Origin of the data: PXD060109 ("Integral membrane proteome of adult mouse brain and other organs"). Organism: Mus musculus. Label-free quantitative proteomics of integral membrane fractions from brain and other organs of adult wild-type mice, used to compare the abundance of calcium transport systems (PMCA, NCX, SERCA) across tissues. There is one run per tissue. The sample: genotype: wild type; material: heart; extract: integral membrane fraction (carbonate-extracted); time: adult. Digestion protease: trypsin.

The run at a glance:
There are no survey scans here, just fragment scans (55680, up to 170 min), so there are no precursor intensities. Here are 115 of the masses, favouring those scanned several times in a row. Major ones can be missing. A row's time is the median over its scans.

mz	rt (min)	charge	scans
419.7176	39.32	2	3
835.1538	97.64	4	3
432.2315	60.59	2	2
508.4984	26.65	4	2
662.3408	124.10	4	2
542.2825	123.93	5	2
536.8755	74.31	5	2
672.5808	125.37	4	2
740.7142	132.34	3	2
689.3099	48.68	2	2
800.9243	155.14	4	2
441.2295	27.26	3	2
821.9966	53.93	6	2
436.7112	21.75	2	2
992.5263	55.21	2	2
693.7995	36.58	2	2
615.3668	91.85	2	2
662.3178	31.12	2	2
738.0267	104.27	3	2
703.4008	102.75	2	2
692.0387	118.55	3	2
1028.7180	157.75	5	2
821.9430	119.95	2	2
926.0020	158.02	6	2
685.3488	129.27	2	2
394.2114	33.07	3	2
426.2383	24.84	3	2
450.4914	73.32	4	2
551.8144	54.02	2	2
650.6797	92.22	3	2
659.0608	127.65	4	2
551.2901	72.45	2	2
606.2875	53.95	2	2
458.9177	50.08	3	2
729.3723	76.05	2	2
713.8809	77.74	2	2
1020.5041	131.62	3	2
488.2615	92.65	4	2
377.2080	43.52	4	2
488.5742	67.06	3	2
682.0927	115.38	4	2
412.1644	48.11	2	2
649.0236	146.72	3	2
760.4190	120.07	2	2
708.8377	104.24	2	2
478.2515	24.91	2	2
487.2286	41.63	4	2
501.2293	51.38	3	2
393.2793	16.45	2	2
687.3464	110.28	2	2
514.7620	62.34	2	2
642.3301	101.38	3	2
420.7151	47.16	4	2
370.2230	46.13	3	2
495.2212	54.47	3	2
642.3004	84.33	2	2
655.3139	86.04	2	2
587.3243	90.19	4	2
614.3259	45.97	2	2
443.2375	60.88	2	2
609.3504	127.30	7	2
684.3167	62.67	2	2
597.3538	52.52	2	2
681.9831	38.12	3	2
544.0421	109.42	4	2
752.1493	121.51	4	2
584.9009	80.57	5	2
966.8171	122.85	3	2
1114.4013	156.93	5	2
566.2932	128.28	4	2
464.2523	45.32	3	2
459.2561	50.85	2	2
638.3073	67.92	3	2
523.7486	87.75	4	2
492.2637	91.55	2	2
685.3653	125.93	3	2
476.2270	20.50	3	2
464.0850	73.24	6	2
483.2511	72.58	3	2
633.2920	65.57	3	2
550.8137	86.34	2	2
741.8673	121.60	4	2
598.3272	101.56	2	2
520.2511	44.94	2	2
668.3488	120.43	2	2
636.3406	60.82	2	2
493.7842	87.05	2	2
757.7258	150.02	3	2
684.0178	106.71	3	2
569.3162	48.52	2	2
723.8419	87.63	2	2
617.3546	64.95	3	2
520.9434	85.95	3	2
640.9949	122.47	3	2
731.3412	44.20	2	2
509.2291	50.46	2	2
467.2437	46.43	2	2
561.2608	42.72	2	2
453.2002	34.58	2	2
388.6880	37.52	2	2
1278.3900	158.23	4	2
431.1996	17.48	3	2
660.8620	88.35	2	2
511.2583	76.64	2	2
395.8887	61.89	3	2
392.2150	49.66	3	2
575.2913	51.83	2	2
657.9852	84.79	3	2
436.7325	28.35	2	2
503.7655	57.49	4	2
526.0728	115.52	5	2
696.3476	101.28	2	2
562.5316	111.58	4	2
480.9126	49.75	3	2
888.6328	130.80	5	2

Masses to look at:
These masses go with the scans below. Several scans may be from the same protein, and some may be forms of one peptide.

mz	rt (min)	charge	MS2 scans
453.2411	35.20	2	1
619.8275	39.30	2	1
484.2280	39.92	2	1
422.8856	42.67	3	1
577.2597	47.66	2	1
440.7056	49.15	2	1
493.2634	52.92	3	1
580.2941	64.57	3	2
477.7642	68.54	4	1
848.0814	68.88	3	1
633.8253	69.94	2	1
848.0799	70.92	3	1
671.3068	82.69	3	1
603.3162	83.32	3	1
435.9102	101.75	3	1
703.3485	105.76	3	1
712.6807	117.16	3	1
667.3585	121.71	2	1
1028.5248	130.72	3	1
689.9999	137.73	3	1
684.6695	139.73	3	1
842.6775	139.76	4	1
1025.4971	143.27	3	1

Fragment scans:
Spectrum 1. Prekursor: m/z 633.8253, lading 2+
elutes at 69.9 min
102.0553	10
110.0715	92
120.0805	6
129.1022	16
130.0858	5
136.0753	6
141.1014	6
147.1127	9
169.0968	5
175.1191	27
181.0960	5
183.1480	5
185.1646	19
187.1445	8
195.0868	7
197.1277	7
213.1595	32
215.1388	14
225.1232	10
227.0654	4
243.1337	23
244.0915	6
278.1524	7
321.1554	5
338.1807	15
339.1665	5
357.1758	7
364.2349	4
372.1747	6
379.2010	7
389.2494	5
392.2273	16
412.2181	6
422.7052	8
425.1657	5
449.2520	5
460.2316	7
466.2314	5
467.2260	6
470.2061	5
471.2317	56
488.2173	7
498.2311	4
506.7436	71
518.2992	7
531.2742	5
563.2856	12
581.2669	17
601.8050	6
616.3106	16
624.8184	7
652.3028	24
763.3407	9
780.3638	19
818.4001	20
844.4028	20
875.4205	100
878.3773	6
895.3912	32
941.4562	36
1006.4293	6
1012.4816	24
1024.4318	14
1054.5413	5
ID: [Formyl]-LIHGGNEETLR
Match confidence: probable
Matched peaks: 875.4205 (y8), 110.0715 (imm(H)), 506.7436 (y9^2), 175.1191 (y1), 1012.4816 (y9), 818.4001 (y7), 392.2273 (b3), 215.1388 (int. TL), 563.2856 (y10^2), 102.0553 (imm(E)), 187.1445 (int. TL-CO), 624.8184 (parent-H2O^2), 197.1277 (int. TL-H2O), 195.0868 (int. HG), 244.0915 (int. NE), 449.2520 (b4), 389.2494 (y3), 498.2311 (y9-NH3^2), 364.2349 (a3)

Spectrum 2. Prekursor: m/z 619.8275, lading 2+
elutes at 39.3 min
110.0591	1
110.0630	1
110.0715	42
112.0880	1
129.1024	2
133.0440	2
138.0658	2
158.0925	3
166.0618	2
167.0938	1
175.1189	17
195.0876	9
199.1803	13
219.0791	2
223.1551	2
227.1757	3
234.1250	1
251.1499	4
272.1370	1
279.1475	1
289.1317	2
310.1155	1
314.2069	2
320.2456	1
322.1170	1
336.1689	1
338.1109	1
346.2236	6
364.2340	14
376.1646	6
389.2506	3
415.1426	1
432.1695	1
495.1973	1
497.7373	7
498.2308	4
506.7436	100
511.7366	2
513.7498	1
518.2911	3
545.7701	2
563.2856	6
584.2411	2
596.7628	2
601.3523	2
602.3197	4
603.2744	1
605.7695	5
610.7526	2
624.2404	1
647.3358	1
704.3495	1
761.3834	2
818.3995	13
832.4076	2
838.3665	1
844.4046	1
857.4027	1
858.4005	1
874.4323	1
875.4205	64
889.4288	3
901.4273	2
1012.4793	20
Against scan 1, this peptide measures about 28.00 Da lighter. Recurring here: that scan's y1, y3, y7, y8, y9, y9^2 and y10^2. Shifted by that mass: that scan's b3 to 364.2340.
ID: LIHGGNEETLR
Match confidence: secure
Matched peaks: 506.7436 (y9^2), 875.4205 (y8), 110.0715 (imm(H)), 1012.4793 (y9), 175.1189 (y1), 364.2340 (b3), 818.3995 (y7), 199.1803 (a2), 195.0876 (int. HG), 497.7373 (y9-H2O^2), 346.2236 (b3-H2O), 563.2856 (y10^2), 251.1499 (int. IH), 498.2308 (y9-NH3^2), 158.0925 (y1-NH3), 389.2506 (y3), 227.1757 (b2), 518.2911 (y4), 223.1551 (int. IH-CO), 761.3834 (y6), 858.4005 (y8-NH3), 647.3358 (y5), 112.0880 (imm(R-NH3)), 857.4027 (y8-H2O), 167.0938 (int. HG-CO)

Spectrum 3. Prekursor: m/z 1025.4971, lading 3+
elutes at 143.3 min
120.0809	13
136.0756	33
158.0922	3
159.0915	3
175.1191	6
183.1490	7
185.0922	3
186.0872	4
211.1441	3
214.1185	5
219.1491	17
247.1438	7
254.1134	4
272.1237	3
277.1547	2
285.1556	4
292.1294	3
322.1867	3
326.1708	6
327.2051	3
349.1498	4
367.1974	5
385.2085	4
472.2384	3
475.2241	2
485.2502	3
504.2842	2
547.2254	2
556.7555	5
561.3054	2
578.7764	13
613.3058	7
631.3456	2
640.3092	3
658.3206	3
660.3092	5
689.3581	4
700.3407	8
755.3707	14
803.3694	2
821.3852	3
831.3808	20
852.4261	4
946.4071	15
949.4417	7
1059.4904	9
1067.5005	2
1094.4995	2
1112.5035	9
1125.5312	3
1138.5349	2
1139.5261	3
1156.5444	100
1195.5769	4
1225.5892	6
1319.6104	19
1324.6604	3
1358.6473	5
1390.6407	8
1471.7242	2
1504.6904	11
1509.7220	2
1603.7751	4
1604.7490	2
ID: FVPSSLSWYGAYLVNAYPLDMSQYFR
Match confidence: secure
Matched peaks: 1156.5444 (y9), 136.0756 (imm(Y)), 831.3808 (y6), 1319.6104 (y10), 219.1491 (a2), 946.4071 (y7), 578.7764 (y9^2), 120.0809 (imm(F)), 1504.6904 (y12), 1059.4904 (y8), 700.3407 (y5), 1390.6407 (y11), 247.1438 (b2), 613.3058 (y4), 183.1490 (int. PL-CO), 326.1708 (int. PLD), 175.1191 (y1), 214.1185 (int. VN), 1358.6473 (b12), 660.3092 (y10^2), 285.1556 (int. VNA), 1195.5769 (b11), 254.1134 (int. PSS-H2O), 385.2085 (int. PSSL), 186.0872 (int. NA), 349.1498 (int. NAY), 472.2384 (int. PSSLS), 185.0922 (int. PS), 658.3206 (int. PSSLSW), 158.0922 (y1-NH3), 322.1867 (y2), 211.1441 (int. PL), 485.2502 (y3), 1139.5261 (y9-NH3), 292.1294 (int. QY), 272.1237 (int. PSS), 327.2051 (int. LVN), 159.0915 (imm(W)), 631.3456 (b6), 1138.5349 (y9-H2O), 1471.7242 (b13), 277.1547 (int. YL)

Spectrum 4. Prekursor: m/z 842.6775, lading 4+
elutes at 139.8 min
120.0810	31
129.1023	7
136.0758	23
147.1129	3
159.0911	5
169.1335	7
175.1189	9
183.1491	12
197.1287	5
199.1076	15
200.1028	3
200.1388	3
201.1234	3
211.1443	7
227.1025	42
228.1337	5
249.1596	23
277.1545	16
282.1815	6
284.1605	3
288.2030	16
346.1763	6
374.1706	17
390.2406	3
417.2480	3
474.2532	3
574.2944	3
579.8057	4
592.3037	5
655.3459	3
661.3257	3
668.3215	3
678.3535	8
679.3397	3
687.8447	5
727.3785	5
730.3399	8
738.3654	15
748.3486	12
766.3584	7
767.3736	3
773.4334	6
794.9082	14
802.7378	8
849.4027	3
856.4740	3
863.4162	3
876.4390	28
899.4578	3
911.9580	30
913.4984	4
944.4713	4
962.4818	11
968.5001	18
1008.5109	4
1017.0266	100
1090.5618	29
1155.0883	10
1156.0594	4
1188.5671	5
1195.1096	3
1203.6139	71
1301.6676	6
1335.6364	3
ID: YILSDSSPVPEFPLAYLTSENRDVWAELR
Match confidence: secure
Matched peaks: 1017.0266 (y17^2), 1203.6139 (y20^2), 227.1025 (int. PE), 120.0810 (imm(F)), 911.9580 (y15^2), 1090.5618 (y18^2), 876.4390 (y14^2), 249.1596 (a2), 136.0758 (imm(Y)), 968.5001 (y16^2), 374.1706 (int. PEF), 277.1545 (b2), 288.2030 (y2), 738.3654 (y12^2), 199.1076 (int. PE-CO), 794.9082 (y13^2), 183.1491 (int. PL-CO), 748.3486 (b7-H2O), 962.4818 (b9), 1155.0883 (y19^2), 175.1189 (y1), 678.3535 (y17^3), 802.7378 (y20^3), 169.1335 (int. PV-CO), 766.3584 (b7), 211.1443 (int. PL), 773.4334 (y6), 282.1815 (int. PLA), 1301.6676 (y22^2), 727.3785 (y18^3), 687.8447 (y11^2), 197.1287 (int. PV), 592.3037 (b5), 1188.5671 (b11), 159.0911 (imm(W)), 944.4713 (b9-H2O), 1008.5109 (y17-NH3^2), 579.8057 (y9^2), 201.1234 (int. LS), 1335.6364 (b12), 417.2480 (y3), 574.2944 (b5-H2O), 390.2406 (b3), 661.3257 (b6-H2O), 863.4162 (b8), 284.1605 (int. SPV), 655.3459 (int. PEFPLA)

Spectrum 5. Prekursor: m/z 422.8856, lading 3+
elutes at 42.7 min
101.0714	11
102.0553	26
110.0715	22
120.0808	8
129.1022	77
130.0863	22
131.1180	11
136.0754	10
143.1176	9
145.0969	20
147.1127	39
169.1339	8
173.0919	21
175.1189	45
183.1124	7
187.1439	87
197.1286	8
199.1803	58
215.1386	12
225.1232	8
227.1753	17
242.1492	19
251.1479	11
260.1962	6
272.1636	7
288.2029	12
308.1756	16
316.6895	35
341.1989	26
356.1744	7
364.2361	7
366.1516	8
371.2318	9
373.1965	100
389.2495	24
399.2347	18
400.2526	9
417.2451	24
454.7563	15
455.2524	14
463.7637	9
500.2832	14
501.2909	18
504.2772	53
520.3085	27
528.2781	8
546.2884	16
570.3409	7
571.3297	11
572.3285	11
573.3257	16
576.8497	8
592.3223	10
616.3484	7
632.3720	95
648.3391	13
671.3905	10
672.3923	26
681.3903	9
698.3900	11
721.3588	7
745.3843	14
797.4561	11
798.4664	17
Compared with scan 2, this peptide measures about 27.99 Da heavier. Recurring here: scan 2's b2, b3 and y1. Moved by the same mass: scan 2's y3 to 417.2451, y4 to 546.2884.
ID: LIHGGNEET[Formyl]LR
Match confidence: probable
Matched peaks: 199.1803 (a2), 175.1189 (y1), 102.0553 (imm(E)), 417.2451 (y3), 110.0715 (imm(H)), 399.2347 (y3-H2O), 227.1753 (b2), 546.2884 (y4), 288.2029 (y2), 592.3223 (b6), 528.2781 (y4-H2O), 721.3588 (b7), 364.2361 (b3)

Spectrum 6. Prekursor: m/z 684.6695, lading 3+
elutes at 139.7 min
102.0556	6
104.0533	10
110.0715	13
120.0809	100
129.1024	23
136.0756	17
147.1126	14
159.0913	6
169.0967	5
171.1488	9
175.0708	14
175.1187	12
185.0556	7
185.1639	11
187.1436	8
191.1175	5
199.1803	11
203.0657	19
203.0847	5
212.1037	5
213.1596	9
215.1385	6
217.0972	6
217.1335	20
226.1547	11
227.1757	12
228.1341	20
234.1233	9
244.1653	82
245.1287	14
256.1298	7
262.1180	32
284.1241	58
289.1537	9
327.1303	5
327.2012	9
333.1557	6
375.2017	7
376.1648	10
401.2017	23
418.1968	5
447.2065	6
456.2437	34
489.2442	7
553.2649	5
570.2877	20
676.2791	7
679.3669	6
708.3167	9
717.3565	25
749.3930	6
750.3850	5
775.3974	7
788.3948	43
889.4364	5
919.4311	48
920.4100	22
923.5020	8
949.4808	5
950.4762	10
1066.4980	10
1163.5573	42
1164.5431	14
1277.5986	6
ID: DSVVLNFNPFMAFNPDPK
Match confidence: secure
Matched peaks: 120.0809 (imm(F)), 244.1653 (y2), 284.1241 (b3-H2O), 919.4311 (y8), 788.3948 (y7), 1163.5573 (y10), 456.2437 (y4), 262.1180 (int. NF), 717.3565 (y6), 401.2017 (b4), 129.1024 (y1-H2O), 217.1335 (int. PF-CO), 570.2877 (y5), 228.1341 (int. LN), 203.0657 (b2), 245.1287 (int. PF), 147.1126 (y1), 175.0708 (a2), 185.1639 (int. VL-CO), 226.1547 (y2-H2O), 104.0533 (imm(M)), 1066.4980 (y9), 213.1596 (int. VL), 327.2012 (int. VLN), 708.3167 (int. PFMAFN), 234.1233 (int. NF-CO), 489.2442 (int. LNFN), 185.0556 (b2-H2O), 375.2017 (int. LNF), 775.3974 (b7), 447.2065 (int. PFMA), 333.1557 (int. AFN), 1277.5986 (y11), 212.1037 (int. NP), 889.4364 (b8), 553.2649 (y5-NH3), 327.1303 (int. NPD), 203.0847 (int. MA)

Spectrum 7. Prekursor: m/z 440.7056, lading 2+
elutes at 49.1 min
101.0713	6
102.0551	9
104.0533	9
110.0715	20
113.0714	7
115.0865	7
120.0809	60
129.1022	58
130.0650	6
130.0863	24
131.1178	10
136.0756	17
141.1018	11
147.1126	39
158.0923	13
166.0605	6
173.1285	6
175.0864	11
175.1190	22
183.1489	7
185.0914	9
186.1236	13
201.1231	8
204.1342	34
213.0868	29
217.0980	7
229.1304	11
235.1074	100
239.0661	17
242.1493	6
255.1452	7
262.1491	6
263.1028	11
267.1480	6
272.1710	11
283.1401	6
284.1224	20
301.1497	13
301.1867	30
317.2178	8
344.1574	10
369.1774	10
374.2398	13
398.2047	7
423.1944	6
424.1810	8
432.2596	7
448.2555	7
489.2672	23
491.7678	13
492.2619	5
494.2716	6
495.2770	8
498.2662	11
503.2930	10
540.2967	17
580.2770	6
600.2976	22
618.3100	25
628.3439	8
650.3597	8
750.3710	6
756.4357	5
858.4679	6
ID: DFEDGIGK
Match confidence: secure
Matched peaks: 235.1074 (a2), 120.0809 (imm(F)), 129.1022 (y1-H2O), 147.1126 (y1), 204.1342 (y2), 618.3100 (y6), 130.0863 (y1-NH3), 489.2672 (y5), 600.2976 (y6-H2O), 186.1236 (y2-H2O), 374.2398 (y4), 263.1028 (b2), 102.0551 (imm(E)), 317.2178 (y3)

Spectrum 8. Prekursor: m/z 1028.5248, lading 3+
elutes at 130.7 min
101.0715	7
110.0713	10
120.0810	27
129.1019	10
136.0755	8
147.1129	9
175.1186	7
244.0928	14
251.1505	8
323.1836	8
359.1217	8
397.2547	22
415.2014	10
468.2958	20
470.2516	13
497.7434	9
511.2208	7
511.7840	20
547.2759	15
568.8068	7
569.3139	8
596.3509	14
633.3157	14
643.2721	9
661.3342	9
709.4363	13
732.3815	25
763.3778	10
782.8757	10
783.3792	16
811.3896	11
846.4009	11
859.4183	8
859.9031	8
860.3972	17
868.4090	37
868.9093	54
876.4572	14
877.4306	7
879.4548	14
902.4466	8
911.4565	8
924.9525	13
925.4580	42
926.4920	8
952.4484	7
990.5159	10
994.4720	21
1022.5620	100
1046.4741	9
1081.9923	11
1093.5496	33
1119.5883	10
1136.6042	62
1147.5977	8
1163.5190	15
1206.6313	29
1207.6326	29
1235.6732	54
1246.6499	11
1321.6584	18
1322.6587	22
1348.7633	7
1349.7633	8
ID: KGHFYVFDVLDQDGNIVNPSEIQAHLK
Match confidence: secure
Matched peaks: 1022.5620 (y9), 1136.6042 (y10), 1235.6732 (y11), 868.9093 (b15^2 M+1), 868.4090 (b15^2), 1093.5496 (b9), 1207.6326 (b10 M+1), 1206.6313 (b10), 120.0810 (imm(F)), 732.3815 (b6), 397.2547 (y3), 1322.6587 (b11 M+1), 994.4720 (b8), 468.2958 (y4), 511.7840 (y9^2), 1321.6584 (b11), 783.3792 (b13^2 M+1), 547.2759 (b9^2), 244.0928 (int. DQ), 879.4548 (b7), 596.3509 (y5), 633.3157 (b5), 924.9525 (b16^2), 470.2516 (b4), 709.4363 (y6), 811.3896 (b14^2), 110.0713 (imm(H)), 129.1019 (y1-H2O), 1119.5883 (y10-NH3), 782.8757 (b13^2), 497.7434 (b8^2), 661.3342 (b11^2), 147.1129 (y1), 359.1217 (int. DQD), 859.9031 (b15-NH3^2), 136.0755 (imm(Y)), 251.1505 (int. HL), 569.3139 (y10^2 M+1), 1349.7633 (y12 M+1), 323.1836 (b3), 568.8068 (y10^2), 101.0715 (imm(Q)), 1348.7633 (y12)

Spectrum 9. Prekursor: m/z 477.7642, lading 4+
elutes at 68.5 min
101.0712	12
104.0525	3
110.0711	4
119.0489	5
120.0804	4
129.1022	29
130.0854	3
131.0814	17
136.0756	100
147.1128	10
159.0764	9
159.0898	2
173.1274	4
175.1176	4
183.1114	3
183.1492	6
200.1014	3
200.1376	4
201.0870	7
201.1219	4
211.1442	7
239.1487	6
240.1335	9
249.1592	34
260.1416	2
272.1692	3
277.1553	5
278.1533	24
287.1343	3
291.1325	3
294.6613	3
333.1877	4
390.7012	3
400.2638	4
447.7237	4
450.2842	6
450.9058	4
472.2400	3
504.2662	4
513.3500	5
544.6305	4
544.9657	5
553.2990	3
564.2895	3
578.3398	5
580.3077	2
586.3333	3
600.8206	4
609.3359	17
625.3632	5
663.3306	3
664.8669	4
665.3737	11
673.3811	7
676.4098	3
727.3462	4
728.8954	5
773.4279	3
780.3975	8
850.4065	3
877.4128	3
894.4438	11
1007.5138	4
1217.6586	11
ID: YLSAQKPLLNDSQFRK
Match confidence: secure
Matched peaks: 136.0756 (imm(Y)), 249.1592 (a2), 129.1022 (y1-H2O), 609.3359 (y10^2), 131.0814 (int. SA-CO), 101.0712 (imm(Q)), 665.3737 (y5), 894.4438 (y7), 1217.6586 (y10), 147.1128 (y1), 159.0764 (int. SA), 780.3975 (y6), 211.1442 (int. PL), 673.3811 (y11^2), 183.1492 (int. PL-CO), 450.2842 (y3), 578.3398 (y4), 277.1553 (b2), 544.9657 (y14^3 M+1), 728.8954 (y12-NH3^2), 600.8206 (y10-NH3^2), 1007.5138 (y8), 544.6305 (y14^3), 333.1877 (y5^2), 447.7237 (y7^2), 664.8669 (y11-NH3^2), 201.1219 (int. LS), 120.0804 (imm(F)), 504.2662 (y8^2), 173.1274 (int. LS-CO), 200.1014 (int. AQ), 130.0854 (y1-NH3), 287.1343 (int. SAQ), 390.7012 (y6^2), 553.2990 (int. PLLND), 877.4128 (y7-NH3), 183.1114 (int. LS-H2O)

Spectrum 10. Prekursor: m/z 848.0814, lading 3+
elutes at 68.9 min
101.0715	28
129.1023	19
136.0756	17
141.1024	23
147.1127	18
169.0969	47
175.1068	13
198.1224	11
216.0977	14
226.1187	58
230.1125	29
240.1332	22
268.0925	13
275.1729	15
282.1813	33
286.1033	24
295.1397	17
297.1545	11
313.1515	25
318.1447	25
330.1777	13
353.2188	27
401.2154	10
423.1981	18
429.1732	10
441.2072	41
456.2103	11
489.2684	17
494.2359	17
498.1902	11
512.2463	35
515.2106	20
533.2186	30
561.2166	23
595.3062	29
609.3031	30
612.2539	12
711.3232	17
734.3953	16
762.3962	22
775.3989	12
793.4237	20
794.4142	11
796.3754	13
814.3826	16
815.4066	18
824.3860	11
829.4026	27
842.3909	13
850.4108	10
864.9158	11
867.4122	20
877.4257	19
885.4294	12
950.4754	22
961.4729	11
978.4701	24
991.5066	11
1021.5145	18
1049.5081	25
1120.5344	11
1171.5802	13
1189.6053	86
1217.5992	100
ID: DSTQTPAIAPQSQPAATDSSVS[Formyl]VQK
Match confidence: favoured
Matched peaks: 1217.5992 (y12), 441.2072 (int. PQSQ), 282.1813 (int. PAI), 533.2186 (b5), 609.3031 (y12^2), 101.0715 (imm(Q)), 829.4026 (y16^2), 353.2188 (int. PAIA), 1049.5081 (y10), 313.1515 (int. PQS), 978.4701 (y9), 286.1033 (b3-H2O), 240.1332 (int. PAA), 762.3962 (y7), 515.2106 (b5-H2O), 867.4122 (b9-H2O), 877.4257 (y8), 129.1023 (y1-H2O), 147.1127 (y1), 489.2684 (y4), 295.1397 (int. PQS-H2O), 275.1729 (y2), 796.3754 (b8-H2O), 885.4294 (b9), 612.2539 (b6-H2O), 864.9158 (y17^2), 297.1545 (int. APQ), 456.2103 (int. PAATD), 1120.5344 (y11)

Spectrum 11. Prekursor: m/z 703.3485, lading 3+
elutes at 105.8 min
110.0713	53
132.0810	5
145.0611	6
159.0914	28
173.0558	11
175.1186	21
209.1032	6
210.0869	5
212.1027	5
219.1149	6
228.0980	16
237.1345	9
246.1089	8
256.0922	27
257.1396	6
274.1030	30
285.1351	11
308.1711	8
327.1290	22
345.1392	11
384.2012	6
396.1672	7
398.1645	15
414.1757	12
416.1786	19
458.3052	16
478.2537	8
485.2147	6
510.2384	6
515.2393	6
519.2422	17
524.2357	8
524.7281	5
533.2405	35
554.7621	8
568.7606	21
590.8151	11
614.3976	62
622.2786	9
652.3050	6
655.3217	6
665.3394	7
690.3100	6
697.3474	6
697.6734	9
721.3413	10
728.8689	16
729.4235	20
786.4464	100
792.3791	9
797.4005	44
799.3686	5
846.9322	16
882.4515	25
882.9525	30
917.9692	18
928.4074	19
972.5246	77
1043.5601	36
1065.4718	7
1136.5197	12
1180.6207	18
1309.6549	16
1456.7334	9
ID: DGTAAVHFEHAWGDGVAVLR
Match confidence: secure
Matched peaks: 786.4464 (y8), 972.5246 (y9), 614.3976 (y6), 110.0713 (imm(H)), 797.4005 (y14^2), 1043.5601 (y10), 533.2405 (b10^2), 274.1030 (b3), 882.9525 (y16^2 M+1), 159.0914 (imm(W)), 256.0922 (b3-H2O), 882.4515 (y16^2), 327.1290 (b4-H2O), 568.7606 (b11^2), 175.1186 (y1), 729.4235 (y7), 416.1786 (b5), 928.4074 (b9), 1180.6207 (y11), 917.9692 (y17^2), 458.3052 (y4), 728.8689 (y13^2), 846.9322 (y15^2), 1309.6549 (y12), 398.1645 (b5-H2O), 414.1757 (int. HFE), 1136.5197 (b11), 285.1351 (int. HF), 345.1392 (b4), 590.8151 (y11^2), 173.0558 (b2), 237.1345 (int. VH), 1456.7334 (y13), 697.6734 (parent-NH3^3), 246.1089 (a3), 524.2357 (b10-H2O^2), 478.2537 (y9-NH3^2), 308.1711 (int. AVH), 396.1672 (int. HFE-H2O), 1065.4718 (b10), 209.1032 (int. HA), 690.3100 (b13^2), 485.2147 (int. FEHA), 697.3474 (parent-H2O^3), 145.0611 (a2), 652.3050 (b7), 515.2393 (b6), 257.1396 (int. HF-CO), 384.2012 (int. VHF), 799.3686 (b8)

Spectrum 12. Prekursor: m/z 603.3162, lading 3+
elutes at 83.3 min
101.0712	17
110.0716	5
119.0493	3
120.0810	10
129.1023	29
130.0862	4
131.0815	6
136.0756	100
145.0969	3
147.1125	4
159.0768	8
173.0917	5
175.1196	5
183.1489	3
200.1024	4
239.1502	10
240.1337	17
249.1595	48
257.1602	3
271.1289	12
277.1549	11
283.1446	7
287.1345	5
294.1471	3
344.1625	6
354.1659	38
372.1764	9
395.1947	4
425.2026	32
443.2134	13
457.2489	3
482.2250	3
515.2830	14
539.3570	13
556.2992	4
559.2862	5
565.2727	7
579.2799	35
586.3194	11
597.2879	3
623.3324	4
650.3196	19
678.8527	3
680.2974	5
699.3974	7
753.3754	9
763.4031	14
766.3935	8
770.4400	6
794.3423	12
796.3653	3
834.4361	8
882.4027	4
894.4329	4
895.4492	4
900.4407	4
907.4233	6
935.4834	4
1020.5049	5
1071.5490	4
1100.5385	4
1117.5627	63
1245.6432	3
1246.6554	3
Compared with scan 9, the neutral mass is about 100.10 Da lighter. Shared peaks include scan 9's b2. Moved by the same mass, divided by the ion's charge: scan 9's y5 to 565.2727 (y4 here), y5^2 to 283.1446 (y4^2 here), y6 to 680.2974 (y5 here), y7 to 794.3423 (y6 here), y8 to 907.4233 (y7 here).
ID: YLSAQKPLLNDS[Formyl]QFR
Match confidence: probable
Matched peaks: 136.0756 (imm(Y)), 1117.5627 (y9), 249.1595 (a2), 101.0712 (imm(Q)), 794.3423 (y6), 277.1549 (b2), 120.0810 (imm(F)), 159.0768 (int. SA), 766.3935 (y13^2), 283.1446 (y4^2), 565.2727 (y4), 131.0815 (int. SA-CO), 907.4233 (y7), 175.1196 (y1), 287.1345 (int. SAQ), 680.2974 (y5), 559.2862 (y9^2), 1020.5049 (y8), 623.3324 (y10^2), 200.1024 (int. AQ), 1100.5385 (y9-NH3), 1246.6554 (y10 M+1), 257.1602 (int. QK), 1245.6432 (y10), 678.8527 (y11-NH3^2)

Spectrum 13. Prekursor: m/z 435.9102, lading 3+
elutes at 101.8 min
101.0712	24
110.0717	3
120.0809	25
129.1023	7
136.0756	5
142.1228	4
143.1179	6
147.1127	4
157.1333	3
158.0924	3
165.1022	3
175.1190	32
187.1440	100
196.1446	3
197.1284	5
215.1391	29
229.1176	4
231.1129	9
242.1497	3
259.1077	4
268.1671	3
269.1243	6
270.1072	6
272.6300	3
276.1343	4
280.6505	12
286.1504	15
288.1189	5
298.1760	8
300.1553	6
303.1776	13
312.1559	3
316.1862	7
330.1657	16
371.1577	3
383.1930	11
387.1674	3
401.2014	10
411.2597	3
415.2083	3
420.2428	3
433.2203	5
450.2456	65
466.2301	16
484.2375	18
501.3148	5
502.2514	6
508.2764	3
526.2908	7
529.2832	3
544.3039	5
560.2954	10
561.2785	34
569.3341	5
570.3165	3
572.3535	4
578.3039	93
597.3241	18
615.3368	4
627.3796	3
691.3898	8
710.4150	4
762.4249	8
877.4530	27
ID: TLTIDAIQFQR
Match confidence: secure
Matched peaks: 187.1440 (a2), 578.3039 (y4), 450.2456 (y3), 561.2785 (y4-NH3), 175.1190 (y1), 215.1391 (b2), 877.4530 (y7), 120.0809 (imm(F)), 101.0712 (imm(Q)), 597.3241 (b6-H2O), 330.1657 (int. TID), 286.1504 (y2-NH3), 303.1776 (y2), 401.2014 (int. TIDA), 560.2954 (y4-H2O), 762.4249 (y6), 298.1760 (b3-H2O), 691.3898 (y5), 316.1862 (b3), 526.2908 (b5-H2O), 300.1553 (int. IDA), 197.1284 (b2-H2O), 433.2203 (y3-NH3), 615.3368 (b6), 229.1176 (int. ID), 276.1343 (int. QF), 710.4150 (b7-H2O), 158.0924 (y1-NH3), 312.1559 (int. TID-H2O), 411.2597 (b4-H2O), 242.1497 (int. IQ)

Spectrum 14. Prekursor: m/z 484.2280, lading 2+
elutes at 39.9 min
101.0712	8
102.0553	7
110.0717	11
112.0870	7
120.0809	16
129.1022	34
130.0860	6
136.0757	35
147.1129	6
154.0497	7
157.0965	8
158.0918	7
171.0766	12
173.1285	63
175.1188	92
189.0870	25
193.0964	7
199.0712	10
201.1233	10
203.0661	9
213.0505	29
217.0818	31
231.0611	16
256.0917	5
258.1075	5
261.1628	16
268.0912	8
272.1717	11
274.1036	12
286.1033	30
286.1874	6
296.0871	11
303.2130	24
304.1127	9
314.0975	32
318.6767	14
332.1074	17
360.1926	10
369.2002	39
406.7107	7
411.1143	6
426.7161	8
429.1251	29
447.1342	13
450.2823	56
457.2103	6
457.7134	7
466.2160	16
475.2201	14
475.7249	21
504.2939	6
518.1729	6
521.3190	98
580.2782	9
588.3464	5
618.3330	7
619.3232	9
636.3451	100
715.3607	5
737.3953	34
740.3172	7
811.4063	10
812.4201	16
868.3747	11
ID: [Formyl]-SDTDAFKR
Match confidence: probable
Matched peaks: 636.3451 (y5), 521.3190 (y4), 175.1188 (y1), 450.2823 (y3), 369.2002 (y6^2), 737.3953 (y6), 314.0975 (b3-H2O), 217.0818 (int. DT), 213.0505 (b2-H2O), 429.1251 (b4-H2O), 189.0870 (int. DT-CO), 303.2130 (y2), 332.1074 (b3), 120.0809 (imm(F)), 261.1628 (y4^2), 231.0611 (b2), 318.6767 (y5^2), 475.2201 (parent-H2O^2), 447.1342 (b4), 199.0712 (int. DT-H2O), 360.1926 (y6-H2O^2), 619.3232 (y5-NH3), 203.0661 (a2), 304.1127 (a3), 426.7161 (y7^2), 618.3330 (y5-H2O), 158.0918 (y1-NH3), 112.0870 (imm(R-NH3)), 518.1729 (b5), 286.1874 (y2-NH3), 504.2939 (y4-NH3)

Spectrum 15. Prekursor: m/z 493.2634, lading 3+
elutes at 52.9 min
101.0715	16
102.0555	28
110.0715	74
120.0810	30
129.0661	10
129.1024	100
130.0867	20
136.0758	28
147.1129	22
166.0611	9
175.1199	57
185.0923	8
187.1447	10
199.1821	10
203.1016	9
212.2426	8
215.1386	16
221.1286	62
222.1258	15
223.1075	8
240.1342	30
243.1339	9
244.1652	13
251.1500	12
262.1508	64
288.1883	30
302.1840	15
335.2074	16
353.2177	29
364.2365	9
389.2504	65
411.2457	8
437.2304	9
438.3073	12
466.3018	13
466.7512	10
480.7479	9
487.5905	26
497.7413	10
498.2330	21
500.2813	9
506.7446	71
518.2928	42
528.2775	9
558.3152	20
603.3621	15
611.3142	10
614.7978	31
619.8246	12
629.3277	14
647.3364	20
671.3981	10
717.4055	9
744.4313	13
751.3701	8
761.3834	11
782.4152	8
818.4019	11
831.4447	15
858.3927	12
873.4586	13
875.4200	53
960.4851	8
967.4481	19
Compared with scan 2, this peptide measures about 239.13 Da heavier. Shared peaks include that scan's y1, y3, y4, y5, y6, y7, y8 and y9^2. Shifted by that mass: that scan's b2 to 466.3018 (b4 here), b3 to 603.3621 (b5 here).
ID: [Gln->pyro-Glu]-QKLIHGGNEETLR
Match confidence: secure
Matched peaks: 110.0715 (imm(H)), 506.7446 (y9^2), 389.2504 (y3), 175.1199 (y1), 875.4200 (y8), 518.2928 (y4), 240.1342 (b2), 353.2177 (b3), 102.0555 (imm(E)), 487.5905 (parent-NH3^3), 498.2330 (y9-NH3^2), 647.3364 (y5), 101.0715 (imm(Q)), 215.1386 (int. TL), 335.2074 (b3-H2O), 831.4447 (b8), 603.3621 (b5), 302.1840 (b5^2), 222.1258 (b2-H2O), 629.3277 (y5-H2O), 466.3018 (b4), 251.1500 (int. IH), 619.8246 (y11^2), 438.3073 (a4), 858.3927 (y8-NH3), 761.3834 (y6), 818.4019 (y7), 187.1447 (int. TL-CO), 497.7413 (y9-H2O^2), 611.3142 (y11-NH3^2), 480.7479 (b9^2), 500.2813 (y4-H2O), 717.4055 (b7), 364.2365 (int. LIH), 223.1075 (b2-NH3), 960.4851 (b9)

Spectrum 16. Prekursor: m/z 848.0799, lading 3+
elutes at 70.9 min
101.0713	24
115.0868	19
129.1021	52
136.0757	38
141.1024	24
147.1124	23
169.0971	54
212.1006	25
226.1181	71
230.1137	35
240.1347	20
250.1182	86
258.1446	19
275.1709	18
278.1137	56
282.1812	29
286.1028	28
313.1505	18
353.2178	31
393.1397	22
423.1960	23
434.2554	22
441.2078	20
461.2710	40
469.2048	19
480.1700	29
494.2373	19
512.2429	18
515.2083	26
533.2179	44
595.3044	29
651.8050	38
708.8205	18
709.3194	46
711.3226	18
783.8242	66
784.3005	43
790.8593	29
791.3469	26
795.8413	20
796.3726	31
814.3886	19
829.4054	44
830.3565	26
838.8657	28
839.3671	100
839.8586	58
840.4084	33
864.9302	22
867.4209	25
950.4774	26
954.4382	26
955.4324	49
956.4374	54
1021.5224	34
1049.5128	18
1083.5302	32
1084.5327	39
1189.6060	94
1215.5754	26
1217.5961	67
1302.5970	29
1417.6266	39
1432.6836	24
ID: DSTQTPAIAPQS[Formyl]QPAATDSSVSVQK
Match confidence: uncertain
Matched peaks: 1189.6060 (y12), 129.1021 (y1-H2O), 533.2179 (b5), 829.4054 (y16^2), 461.2710 (y4), 1021.5224 (y10), 353.2178 (int. PAIA), 796.3726 (b8-H2O), 282.1812 (int. PAI), 595.3044 (y12^2), 286.1028 (b3-H2O), 950.4774 (y9), 515.2083 (b5-H2O), 867.4209 (b9-H2O), 101.0713 (imm(Q)), 1432.6836 (y14), 147.1124 (y1), 864.9302 (y17^2), 240.1347 (int. PAA), 258.1446 (y2-NH3), 469.2048 (int. PQS[Formyl]Q), 814.3886 (b8), 275.1709 (y2)

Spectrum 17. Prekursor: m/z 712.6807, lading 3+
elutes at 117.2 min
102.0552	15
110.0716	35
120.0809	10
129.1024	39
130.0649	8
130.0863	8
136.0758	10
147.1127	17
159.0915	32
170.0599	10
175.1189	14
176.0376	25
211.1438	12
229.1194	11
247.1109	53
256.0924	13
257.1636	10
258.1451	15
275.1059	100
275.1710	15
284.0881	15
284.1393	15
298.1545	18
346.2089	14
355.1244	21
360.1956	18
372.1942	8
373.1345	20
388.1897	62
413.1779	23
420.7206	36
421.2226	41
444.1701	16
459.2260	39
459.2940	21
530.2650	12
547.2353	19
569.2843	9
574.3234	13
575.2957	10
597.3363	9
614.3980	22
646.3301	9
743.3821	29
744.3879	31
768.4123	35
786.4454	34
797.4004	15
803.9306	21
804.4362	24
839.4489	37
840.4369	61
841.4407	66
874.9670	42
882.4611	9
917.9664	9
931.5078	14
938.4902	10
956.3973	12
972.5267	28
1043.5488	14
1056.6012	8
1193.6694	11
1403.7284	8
Compared with scan 11, the neutral mass is about 28.00 Da heavier. Recurring here: scan 11's y1, y6, y8, y9, y10, y14^2, y16^2 and y17^2. Moved by the same mass, divided by the ion's charge: scan 11's b4 to 373.1345, b5 to 444.1701, b9 to 956.3973, b10^2 to 547.2353.
ID: DGT[Formyl]AAVHFEHAWGDGVAVLR
Match confidence: uncertain
Alternative assignments: [Formyl]-DGTAAVHFEHAWGDGVAVLR [outside chance]
Too few site-determining ions to place the modification firmly.
Matched peaks for the first candidate: 110.0716 (imm(H)), 786.4454 (y8), 159.0915 (imm(W)), 972.5267 (y9), 614.3980 (y6), 355.1244 (b4-H2O), 373.1345 (b4), 547.2353 (b10^2), 444.1701 (b5), 284.0881 (b3-H2O), 797.4004 (y14^2), 102.0552 (imm(E)), 175.1189 (y1), 1043.5488 (y10), 956.3973 (b9), 120.0809 (imm(F)), 882.4611 (y16^2), 646.3301 (y12-H2O^2), 917.9664 (y17^2)

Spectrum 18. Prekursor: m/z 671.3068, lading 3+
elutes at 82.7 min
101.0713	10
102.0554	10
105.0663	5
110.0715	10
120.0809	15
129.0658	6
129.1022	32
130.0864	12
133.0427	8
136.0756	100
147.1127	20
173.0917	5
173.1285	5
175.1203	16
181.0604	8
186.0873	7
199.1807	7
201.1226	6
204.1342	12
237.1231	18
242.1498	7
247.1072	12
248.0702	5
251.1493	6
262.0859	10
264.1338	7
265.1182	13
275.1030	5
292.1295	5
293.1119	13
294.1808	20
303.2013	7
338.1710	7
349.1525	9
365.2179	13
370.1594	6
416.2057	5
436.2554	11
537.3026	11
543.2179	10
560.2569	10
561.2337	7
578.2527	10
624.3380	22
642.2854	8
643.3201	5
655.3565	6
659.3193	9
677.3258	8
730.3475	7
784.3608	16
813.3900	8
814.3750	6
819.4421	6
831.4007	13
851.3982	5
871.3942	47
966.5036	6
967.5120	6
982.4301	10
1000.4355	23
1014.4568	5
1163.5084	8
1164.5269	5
ID: QYGQTVATYESC[Carbamidomethyl]STAAFK
Match confidence: secure
Matched peaks: 136.0756 (imm(Y)), 871.3942 (y8), 129.1022 (y1-H2O), 1000.4355 (y9), 624.3380 (y6), 294.1808 (y2), 147.1127 (y1), 237.1231 (int. TY-CO), 784.3608 (y7), 120.0809 (imm(F)), 831.4007 (b8-H2O), 365.2179 (y3), 293.1119 (int. YE), 265.1182 (int. TY), 130.0864 (y1-NH3), 247.1072 (int. TY-H2O), 537.3026 (y5), 436.2554 (y4), 578.2527 (b5), 982.4301 (y9-H2O), 101.0713 (a1), 102.0554 (imm(E)), 349.1525 (b3), 659.3193 (b6-H2O), 1163.5084 (y10), 133.0427 (imm(C(cam))), 677.3258 (b6), 561.2337 (b5-NH3), 264.1338 (a2), 186.0873 (int. GQ), 730.3475 (b7-H2O), 201.1226 (int. TV), 173.1285 (int. TV-CO), 248.0702 (int. SC[Carbamidomethyl]), 173.0917 (int. AT), 275.1030 (b2-NH3), 292.1295 (b2)

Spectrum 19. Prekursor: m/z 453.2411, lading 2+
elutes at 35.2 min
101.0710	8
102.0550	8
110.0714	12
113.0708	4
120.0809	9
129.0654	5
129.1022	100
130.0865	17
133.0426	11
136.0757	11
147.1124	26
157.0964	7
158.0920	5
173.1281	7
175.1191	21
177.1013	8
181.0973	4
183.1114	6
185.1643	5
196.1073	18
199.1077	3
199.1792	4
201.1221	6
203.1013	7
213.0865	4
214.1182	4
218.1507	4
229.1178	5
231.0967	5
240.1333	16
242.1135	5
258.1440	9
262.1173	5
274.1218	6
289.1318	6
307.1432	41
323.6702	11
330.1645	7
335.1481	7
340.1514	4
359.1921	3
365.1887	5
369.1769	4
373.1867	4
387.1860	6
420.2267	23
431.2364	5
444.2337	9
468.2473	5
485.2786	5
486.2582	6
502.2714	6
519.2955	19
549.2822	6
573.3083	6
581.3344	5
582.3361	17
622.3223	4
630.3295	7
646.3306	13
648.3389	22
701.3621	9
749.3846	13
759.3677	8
ID: [Formyl]-KTEVLC[Carbamidomethyl]K
Match confidence: probable
Matched peaks: 129.1022 (a1), 307.1432 (y2), 147.1124 (y1), 420.2267 (y3), 648.3389 (y5), 519.2955 (y4), 130.0865 (y1-NH3), 240.1333 (b2-H2O), 749.3846 (y6), 133.0426 (imm(C(cam))), 444.2337 (parent-H2O^2), 258.1440 (b2), 102.0550 (imm(E)), 759.3677 (b6), 630.3295 (y5-H2O), 157.0964 (b1), 203.1013 (int. TE-CO), 330.1645 (int. TEV), 201.1221 (int. EV-CO), 486.2582 (b4), 387.1860 (b3), 274.1218 (int. LC[Carbamidomethyl]), 502.2714 (y4-NH3), 289.1318 (y2-H2O), 468.2473 (b4-H2O), 231.0967 (int. TE), 229.1178 (int. EV), 213.0865 (int. TE-H2O), 373.1867 (int. VLC[Carbamidomethyl]), 369.1769 (b3-H2O), 359.1921 (a3)

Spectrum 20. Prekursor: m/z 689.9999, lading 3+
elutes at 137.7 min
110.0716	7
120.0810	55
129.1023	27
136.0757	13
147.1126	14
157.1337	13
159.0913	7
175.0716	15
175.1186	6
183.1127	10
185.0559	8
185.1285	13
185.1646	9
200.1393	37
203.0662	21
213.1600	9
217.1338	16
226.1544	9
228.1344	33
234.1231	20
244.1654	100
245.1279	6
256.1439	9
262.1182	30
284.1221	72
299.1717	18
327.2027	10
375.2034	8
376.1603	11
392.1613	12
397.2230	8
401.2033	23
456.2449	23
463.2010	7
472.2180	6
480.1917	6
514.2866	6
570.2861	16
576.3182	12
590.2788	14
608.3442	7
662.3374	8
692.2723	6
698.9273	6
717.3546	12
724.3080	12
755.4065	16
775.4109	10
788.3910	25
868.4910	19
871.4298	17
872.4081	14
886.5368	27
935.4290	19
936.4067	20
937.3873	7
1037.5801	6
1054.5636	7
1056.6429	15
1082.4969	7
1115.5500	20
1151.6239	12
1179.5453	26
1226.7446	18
Relative to scan 6, the neutral mass is about 15.99 Da heavier. Recurring here: that scan's b2, b4, y1, y2, y4, y5, y6 and y7. Moved by the same mass: scan 6's y8 to 935.4290, y9 to 1082.4969, y10 to 1179.5453.
ID: DSVVLNFNPFM[Oxidation]AFNPDPK
Match confidence: secure
Matched peaks: 244.1654 (y2), 284.1221 (b3-H2O), 120.0810 (imm(F)), 200.1393 (int. LN-CO), 228.1344 (int. LN), 262.1182 (int. NF), 129.1023 (y1-H2O), 1179.5453 (y10), 788.3910 (y7), 456.2449 (y4), 401.2033 (b4), 203.0662 (b2), 1115.5500 (b10-H2O), 234.1231 (int. NF-CO), 935.4290 (y8), 871.4298 (b8-H2O), 217.1338 (int. PF-CO), 570.2861 (y5), 175.0716 (a2), 147.1126 (y1), 872.4081 (b8-NH3), 590.2788 (y10^2), 717.3546 (y6), 392.1613 (int. PFM[Oxidation]), 724.3080 (int. PFM[Oxidation]AFN), 376.1603 (int. NFN), 327.2027 (int. VLN), 226.1544 (y2-H2O), 213.1600 (int. VL), 185.1646 (int. VL-CO), 185.0559 (b2-H2O), 375.2034 (int. LNF), 1082.4969 (y9), 463.2010 (int. PFM[Oxidation]A), 245.1279 (int. PF), 514.2866 (b5), 480.1917 (int. M[Oxidation]AFN)

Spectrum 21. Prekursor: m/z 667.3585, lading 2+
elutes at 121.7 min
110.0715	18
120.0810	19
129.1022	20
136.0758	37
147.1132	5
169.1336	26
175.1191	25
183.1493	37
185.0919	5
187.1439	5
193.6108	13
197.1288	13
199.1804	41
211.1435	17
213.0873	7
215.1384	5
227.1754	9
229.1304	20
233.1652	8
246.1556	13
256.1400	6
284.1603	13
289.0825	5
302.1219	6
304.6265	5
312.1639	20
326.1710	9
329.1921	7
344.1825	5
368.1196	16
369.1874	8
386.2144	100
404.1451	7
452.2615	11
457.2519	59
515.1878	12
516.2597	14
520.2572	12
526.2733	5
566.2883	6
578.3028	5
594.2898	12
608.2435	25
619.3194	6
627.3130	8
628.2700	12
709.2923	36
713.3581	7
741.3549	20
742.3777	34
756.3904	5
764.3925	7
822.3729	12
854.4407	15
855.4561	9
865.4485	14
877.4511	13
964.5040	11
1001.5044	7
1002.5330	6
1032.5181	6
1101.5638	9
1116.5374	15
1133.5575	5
ID: TLT[Formyl]IDAIQFQR
Match confidence: uncertain
Matched peaks: 175.1191 (y1), 120.0810 (imm(F)), 877.4511 (y7), 197.1288 (b2-H2O), 1101.5638 (y9-H2O), 326.1710 (b3-H2O), 578.3028 (y4), 187.1439 (a2), 215.1384 (b2), 344.1825 (b3)

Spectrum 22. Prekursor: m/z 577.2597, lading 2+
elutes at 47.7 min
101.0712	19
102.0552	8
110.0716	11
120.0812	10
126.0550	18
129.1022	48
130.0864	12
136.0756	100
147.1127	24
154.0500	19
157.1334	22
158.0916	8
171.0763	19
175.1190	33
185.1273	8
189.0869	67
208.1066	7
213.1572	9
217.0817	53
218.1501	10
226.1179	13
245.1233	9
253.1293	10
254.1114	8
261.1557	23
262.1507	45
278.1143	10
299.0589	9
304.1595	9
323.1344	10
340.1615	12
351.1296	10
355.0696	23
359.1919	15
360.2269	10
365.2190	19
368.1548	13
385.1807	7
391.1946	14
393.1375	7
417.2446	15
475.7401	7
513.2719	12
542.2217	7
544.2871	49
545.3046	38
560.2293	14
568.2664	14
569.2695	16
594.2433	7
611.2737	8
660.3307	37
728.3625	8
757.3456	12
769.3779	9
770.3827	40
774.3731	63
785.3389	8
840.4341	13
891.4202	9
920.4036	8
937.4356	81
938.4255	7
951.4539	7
ID: SEYNDQLT[Formyl]R
Match confidence: probable
Matched peaks: 136.0756 (imm(Y)), 937.4356 (y7), 189.0869 (a2), 774.3731 (y6), 217.0817 (b2), 545.3046 (y4), 660.3307 (y5), 175.1190 (y1), 101.0712 (imm(Q)), 417.2446 (y3), 757.3456 (y6-NH3), 278.1143 (int. YN), 304.1595 (y2), 920.4036 (y7-NH3), 158.0916 (y1-NH3), 102.0552 (imm(E)), 393.1375 (int. YND)

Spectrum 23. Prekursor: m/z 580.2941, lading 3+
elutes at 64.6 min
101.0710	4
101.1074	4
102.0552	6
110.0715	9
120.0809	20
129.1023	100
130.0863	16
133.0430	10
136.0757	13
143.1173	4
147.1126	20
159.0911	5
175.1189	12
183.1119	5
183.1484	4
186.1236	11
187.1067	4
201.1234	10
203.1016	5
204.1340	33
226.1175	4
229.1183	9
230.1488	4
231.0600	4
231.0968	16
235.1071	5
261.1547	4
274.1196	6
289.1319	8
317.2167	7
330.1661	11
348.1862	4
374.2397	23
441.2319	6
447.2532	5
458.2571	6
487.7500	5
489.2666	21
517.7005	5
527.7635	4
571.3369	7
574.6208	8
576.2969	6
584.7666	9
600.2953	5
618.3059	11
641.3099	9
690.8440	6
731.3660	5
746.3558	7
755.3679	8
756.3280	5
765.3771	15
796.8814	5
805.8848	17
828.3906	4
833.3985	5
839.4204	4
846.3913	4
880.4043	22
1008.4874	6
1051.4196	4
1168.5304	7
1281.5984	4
Against scan 7, the neutral mass is about 858.46 Da heavier. Shared peaks include that scan's y1, y2, y3, y4, y5 and y6.
ID: KTEVLC[Carbamidomethyl]KDFEDGIGK
Match confidence: secure
Matched peaks: 129.1023 (y1-H2O), 204.1340 (y2), 374.2397 (y4), 880.4043 (y8), 489.2666 (y5), 120.0809 (imm(F)), 147.1126 (y1), 805.8848 (y14^2), 231.0968 (int. TE), 130.0863 (y1-NH3), 765.3771 (y7), 330.1661 (int. TEV), 618.3059 (y6), 186.1236 (y2-H2O), 201.1234 (int. EV-CO), 133.0430 (imm(C(cam))), 229.1183 (int. EV), 584.7666 (y10^2), 641.3099 (y11^2), 755.3679 (y13^2), 289.1319 (int. C[Carbamidomethyl]K), 574.6208 (parent-NH3^3), 1168.5304 (y10), 571.3369 (b5), 746.3558 (y13-H2O^2), 317.2167 (y3), 1008.4874 (y9), 690.8440 (y12^2), 274.1196 (int. LC[Carbamidomethyl]), 102.0552 (imm(E)), 458.2571 (b4), 441.2319 (b4-NH3), 600.2953 (y6-H2O), 731.3660 (b6), 796.8814 (b14^2), 203.1016 (int. TE-CO), 487.7500 (b8^2), 101.1074 (a1), 1281.5984 (y11), 230.1488 (b2), 187.1067 (y2-NH3)

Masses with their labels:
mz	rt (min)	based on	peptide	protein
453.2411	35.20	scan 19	[Formyl]-KTEVLC[Carbamidomethyl]K	Cpt2
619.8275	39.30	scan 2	LIHGGNEETLR	Cpt2
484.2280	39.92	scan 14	[Formyl]-SDTDAFKR	Cpt2
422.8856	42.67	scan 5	LIHGGNEET[Formyl]LR	Cpt2
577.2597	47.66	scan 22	SEYNDQLT[Formyl]R	Cpt2
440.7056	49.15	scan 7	DFEDGIGK	Cpt2 (or a close relative)
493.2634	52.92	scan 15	[Gln->pyro-Glu]-QKLIHGGNEETLR	Cpt2
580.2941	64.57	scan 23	KTEVLC[Carbamidomethyl]KDFEDGIGK	Cpt2 (or a close relative)
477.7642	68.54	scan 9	YLSAQKPLLNDSQFRK	Cpt2
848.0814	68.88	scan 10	DSTQTPAIAPQSQPAATDSSVS[Formyl]VQK (uncertain)	Cpt2, if the peptide is right
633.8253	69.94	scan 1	[Formyl]-LIHGGNEETLR	Cpt2
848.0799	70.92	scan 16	DSTQTPAIAPQS[Formyl]QPAATDSSVSVQK (only a guess)	Cpt2, if the peptide is right
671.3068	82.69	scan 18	QYGQTVATYESC[Carbamidomethyl]STAAFK	Cpt2
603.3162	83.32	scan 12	YLSAQKPLLNDS[Formyl]QFR	Cpt2
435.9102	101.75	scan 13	TLTIDAIQFQR	Cpt2
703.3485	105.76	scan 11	DGTAAVHFEHAWGDGVAVLR	Cpt2
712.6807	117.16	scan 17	DGT[Formyl]AAVHFEHAWGDGVAVLR (uncertain)	Cpt2, if the peptide is right
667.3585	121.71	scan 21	TLT[Formyl]IDAIQFQR (only a guess)	Cpt2, if the peptide is right
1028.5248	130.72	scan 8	KGHFYVFDVLDQDGNIVNPSEIQAHLK	Cpt2
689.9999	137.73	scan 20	DSVVLNFNPFM[Oxidation]AFNPDPK	Cpt2
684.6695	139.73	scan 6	DSVVLNFNPFMAFNPDPK	Cpt2
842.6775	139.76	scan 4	YILSDSSPVPEFPLAYLTSENRDVWAELR	Cpt2
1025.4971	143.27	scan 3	FVPSSLSWYGAYLVNAYPLDMSQYFR	Cpt2

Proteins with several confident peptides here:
- Scans 1, 2, 3, 4, 5, 6, 7, 8, 9, 11, 12, 13, 14, 15, 18, 19, 20, 22 and 23: 16 peptides of Carnitine O-palmitoyltransferase 2, mitochondrial (Cpt2, P52825). These scans cover residues 64-93, 125-151, 183-190, 194-219, 248-316, 363-382, 440-450 and 478-495 of its 658 residues. 2 of the peptides could also come from a close relative. Scans 10, 16, 17 and 21 may belong here too.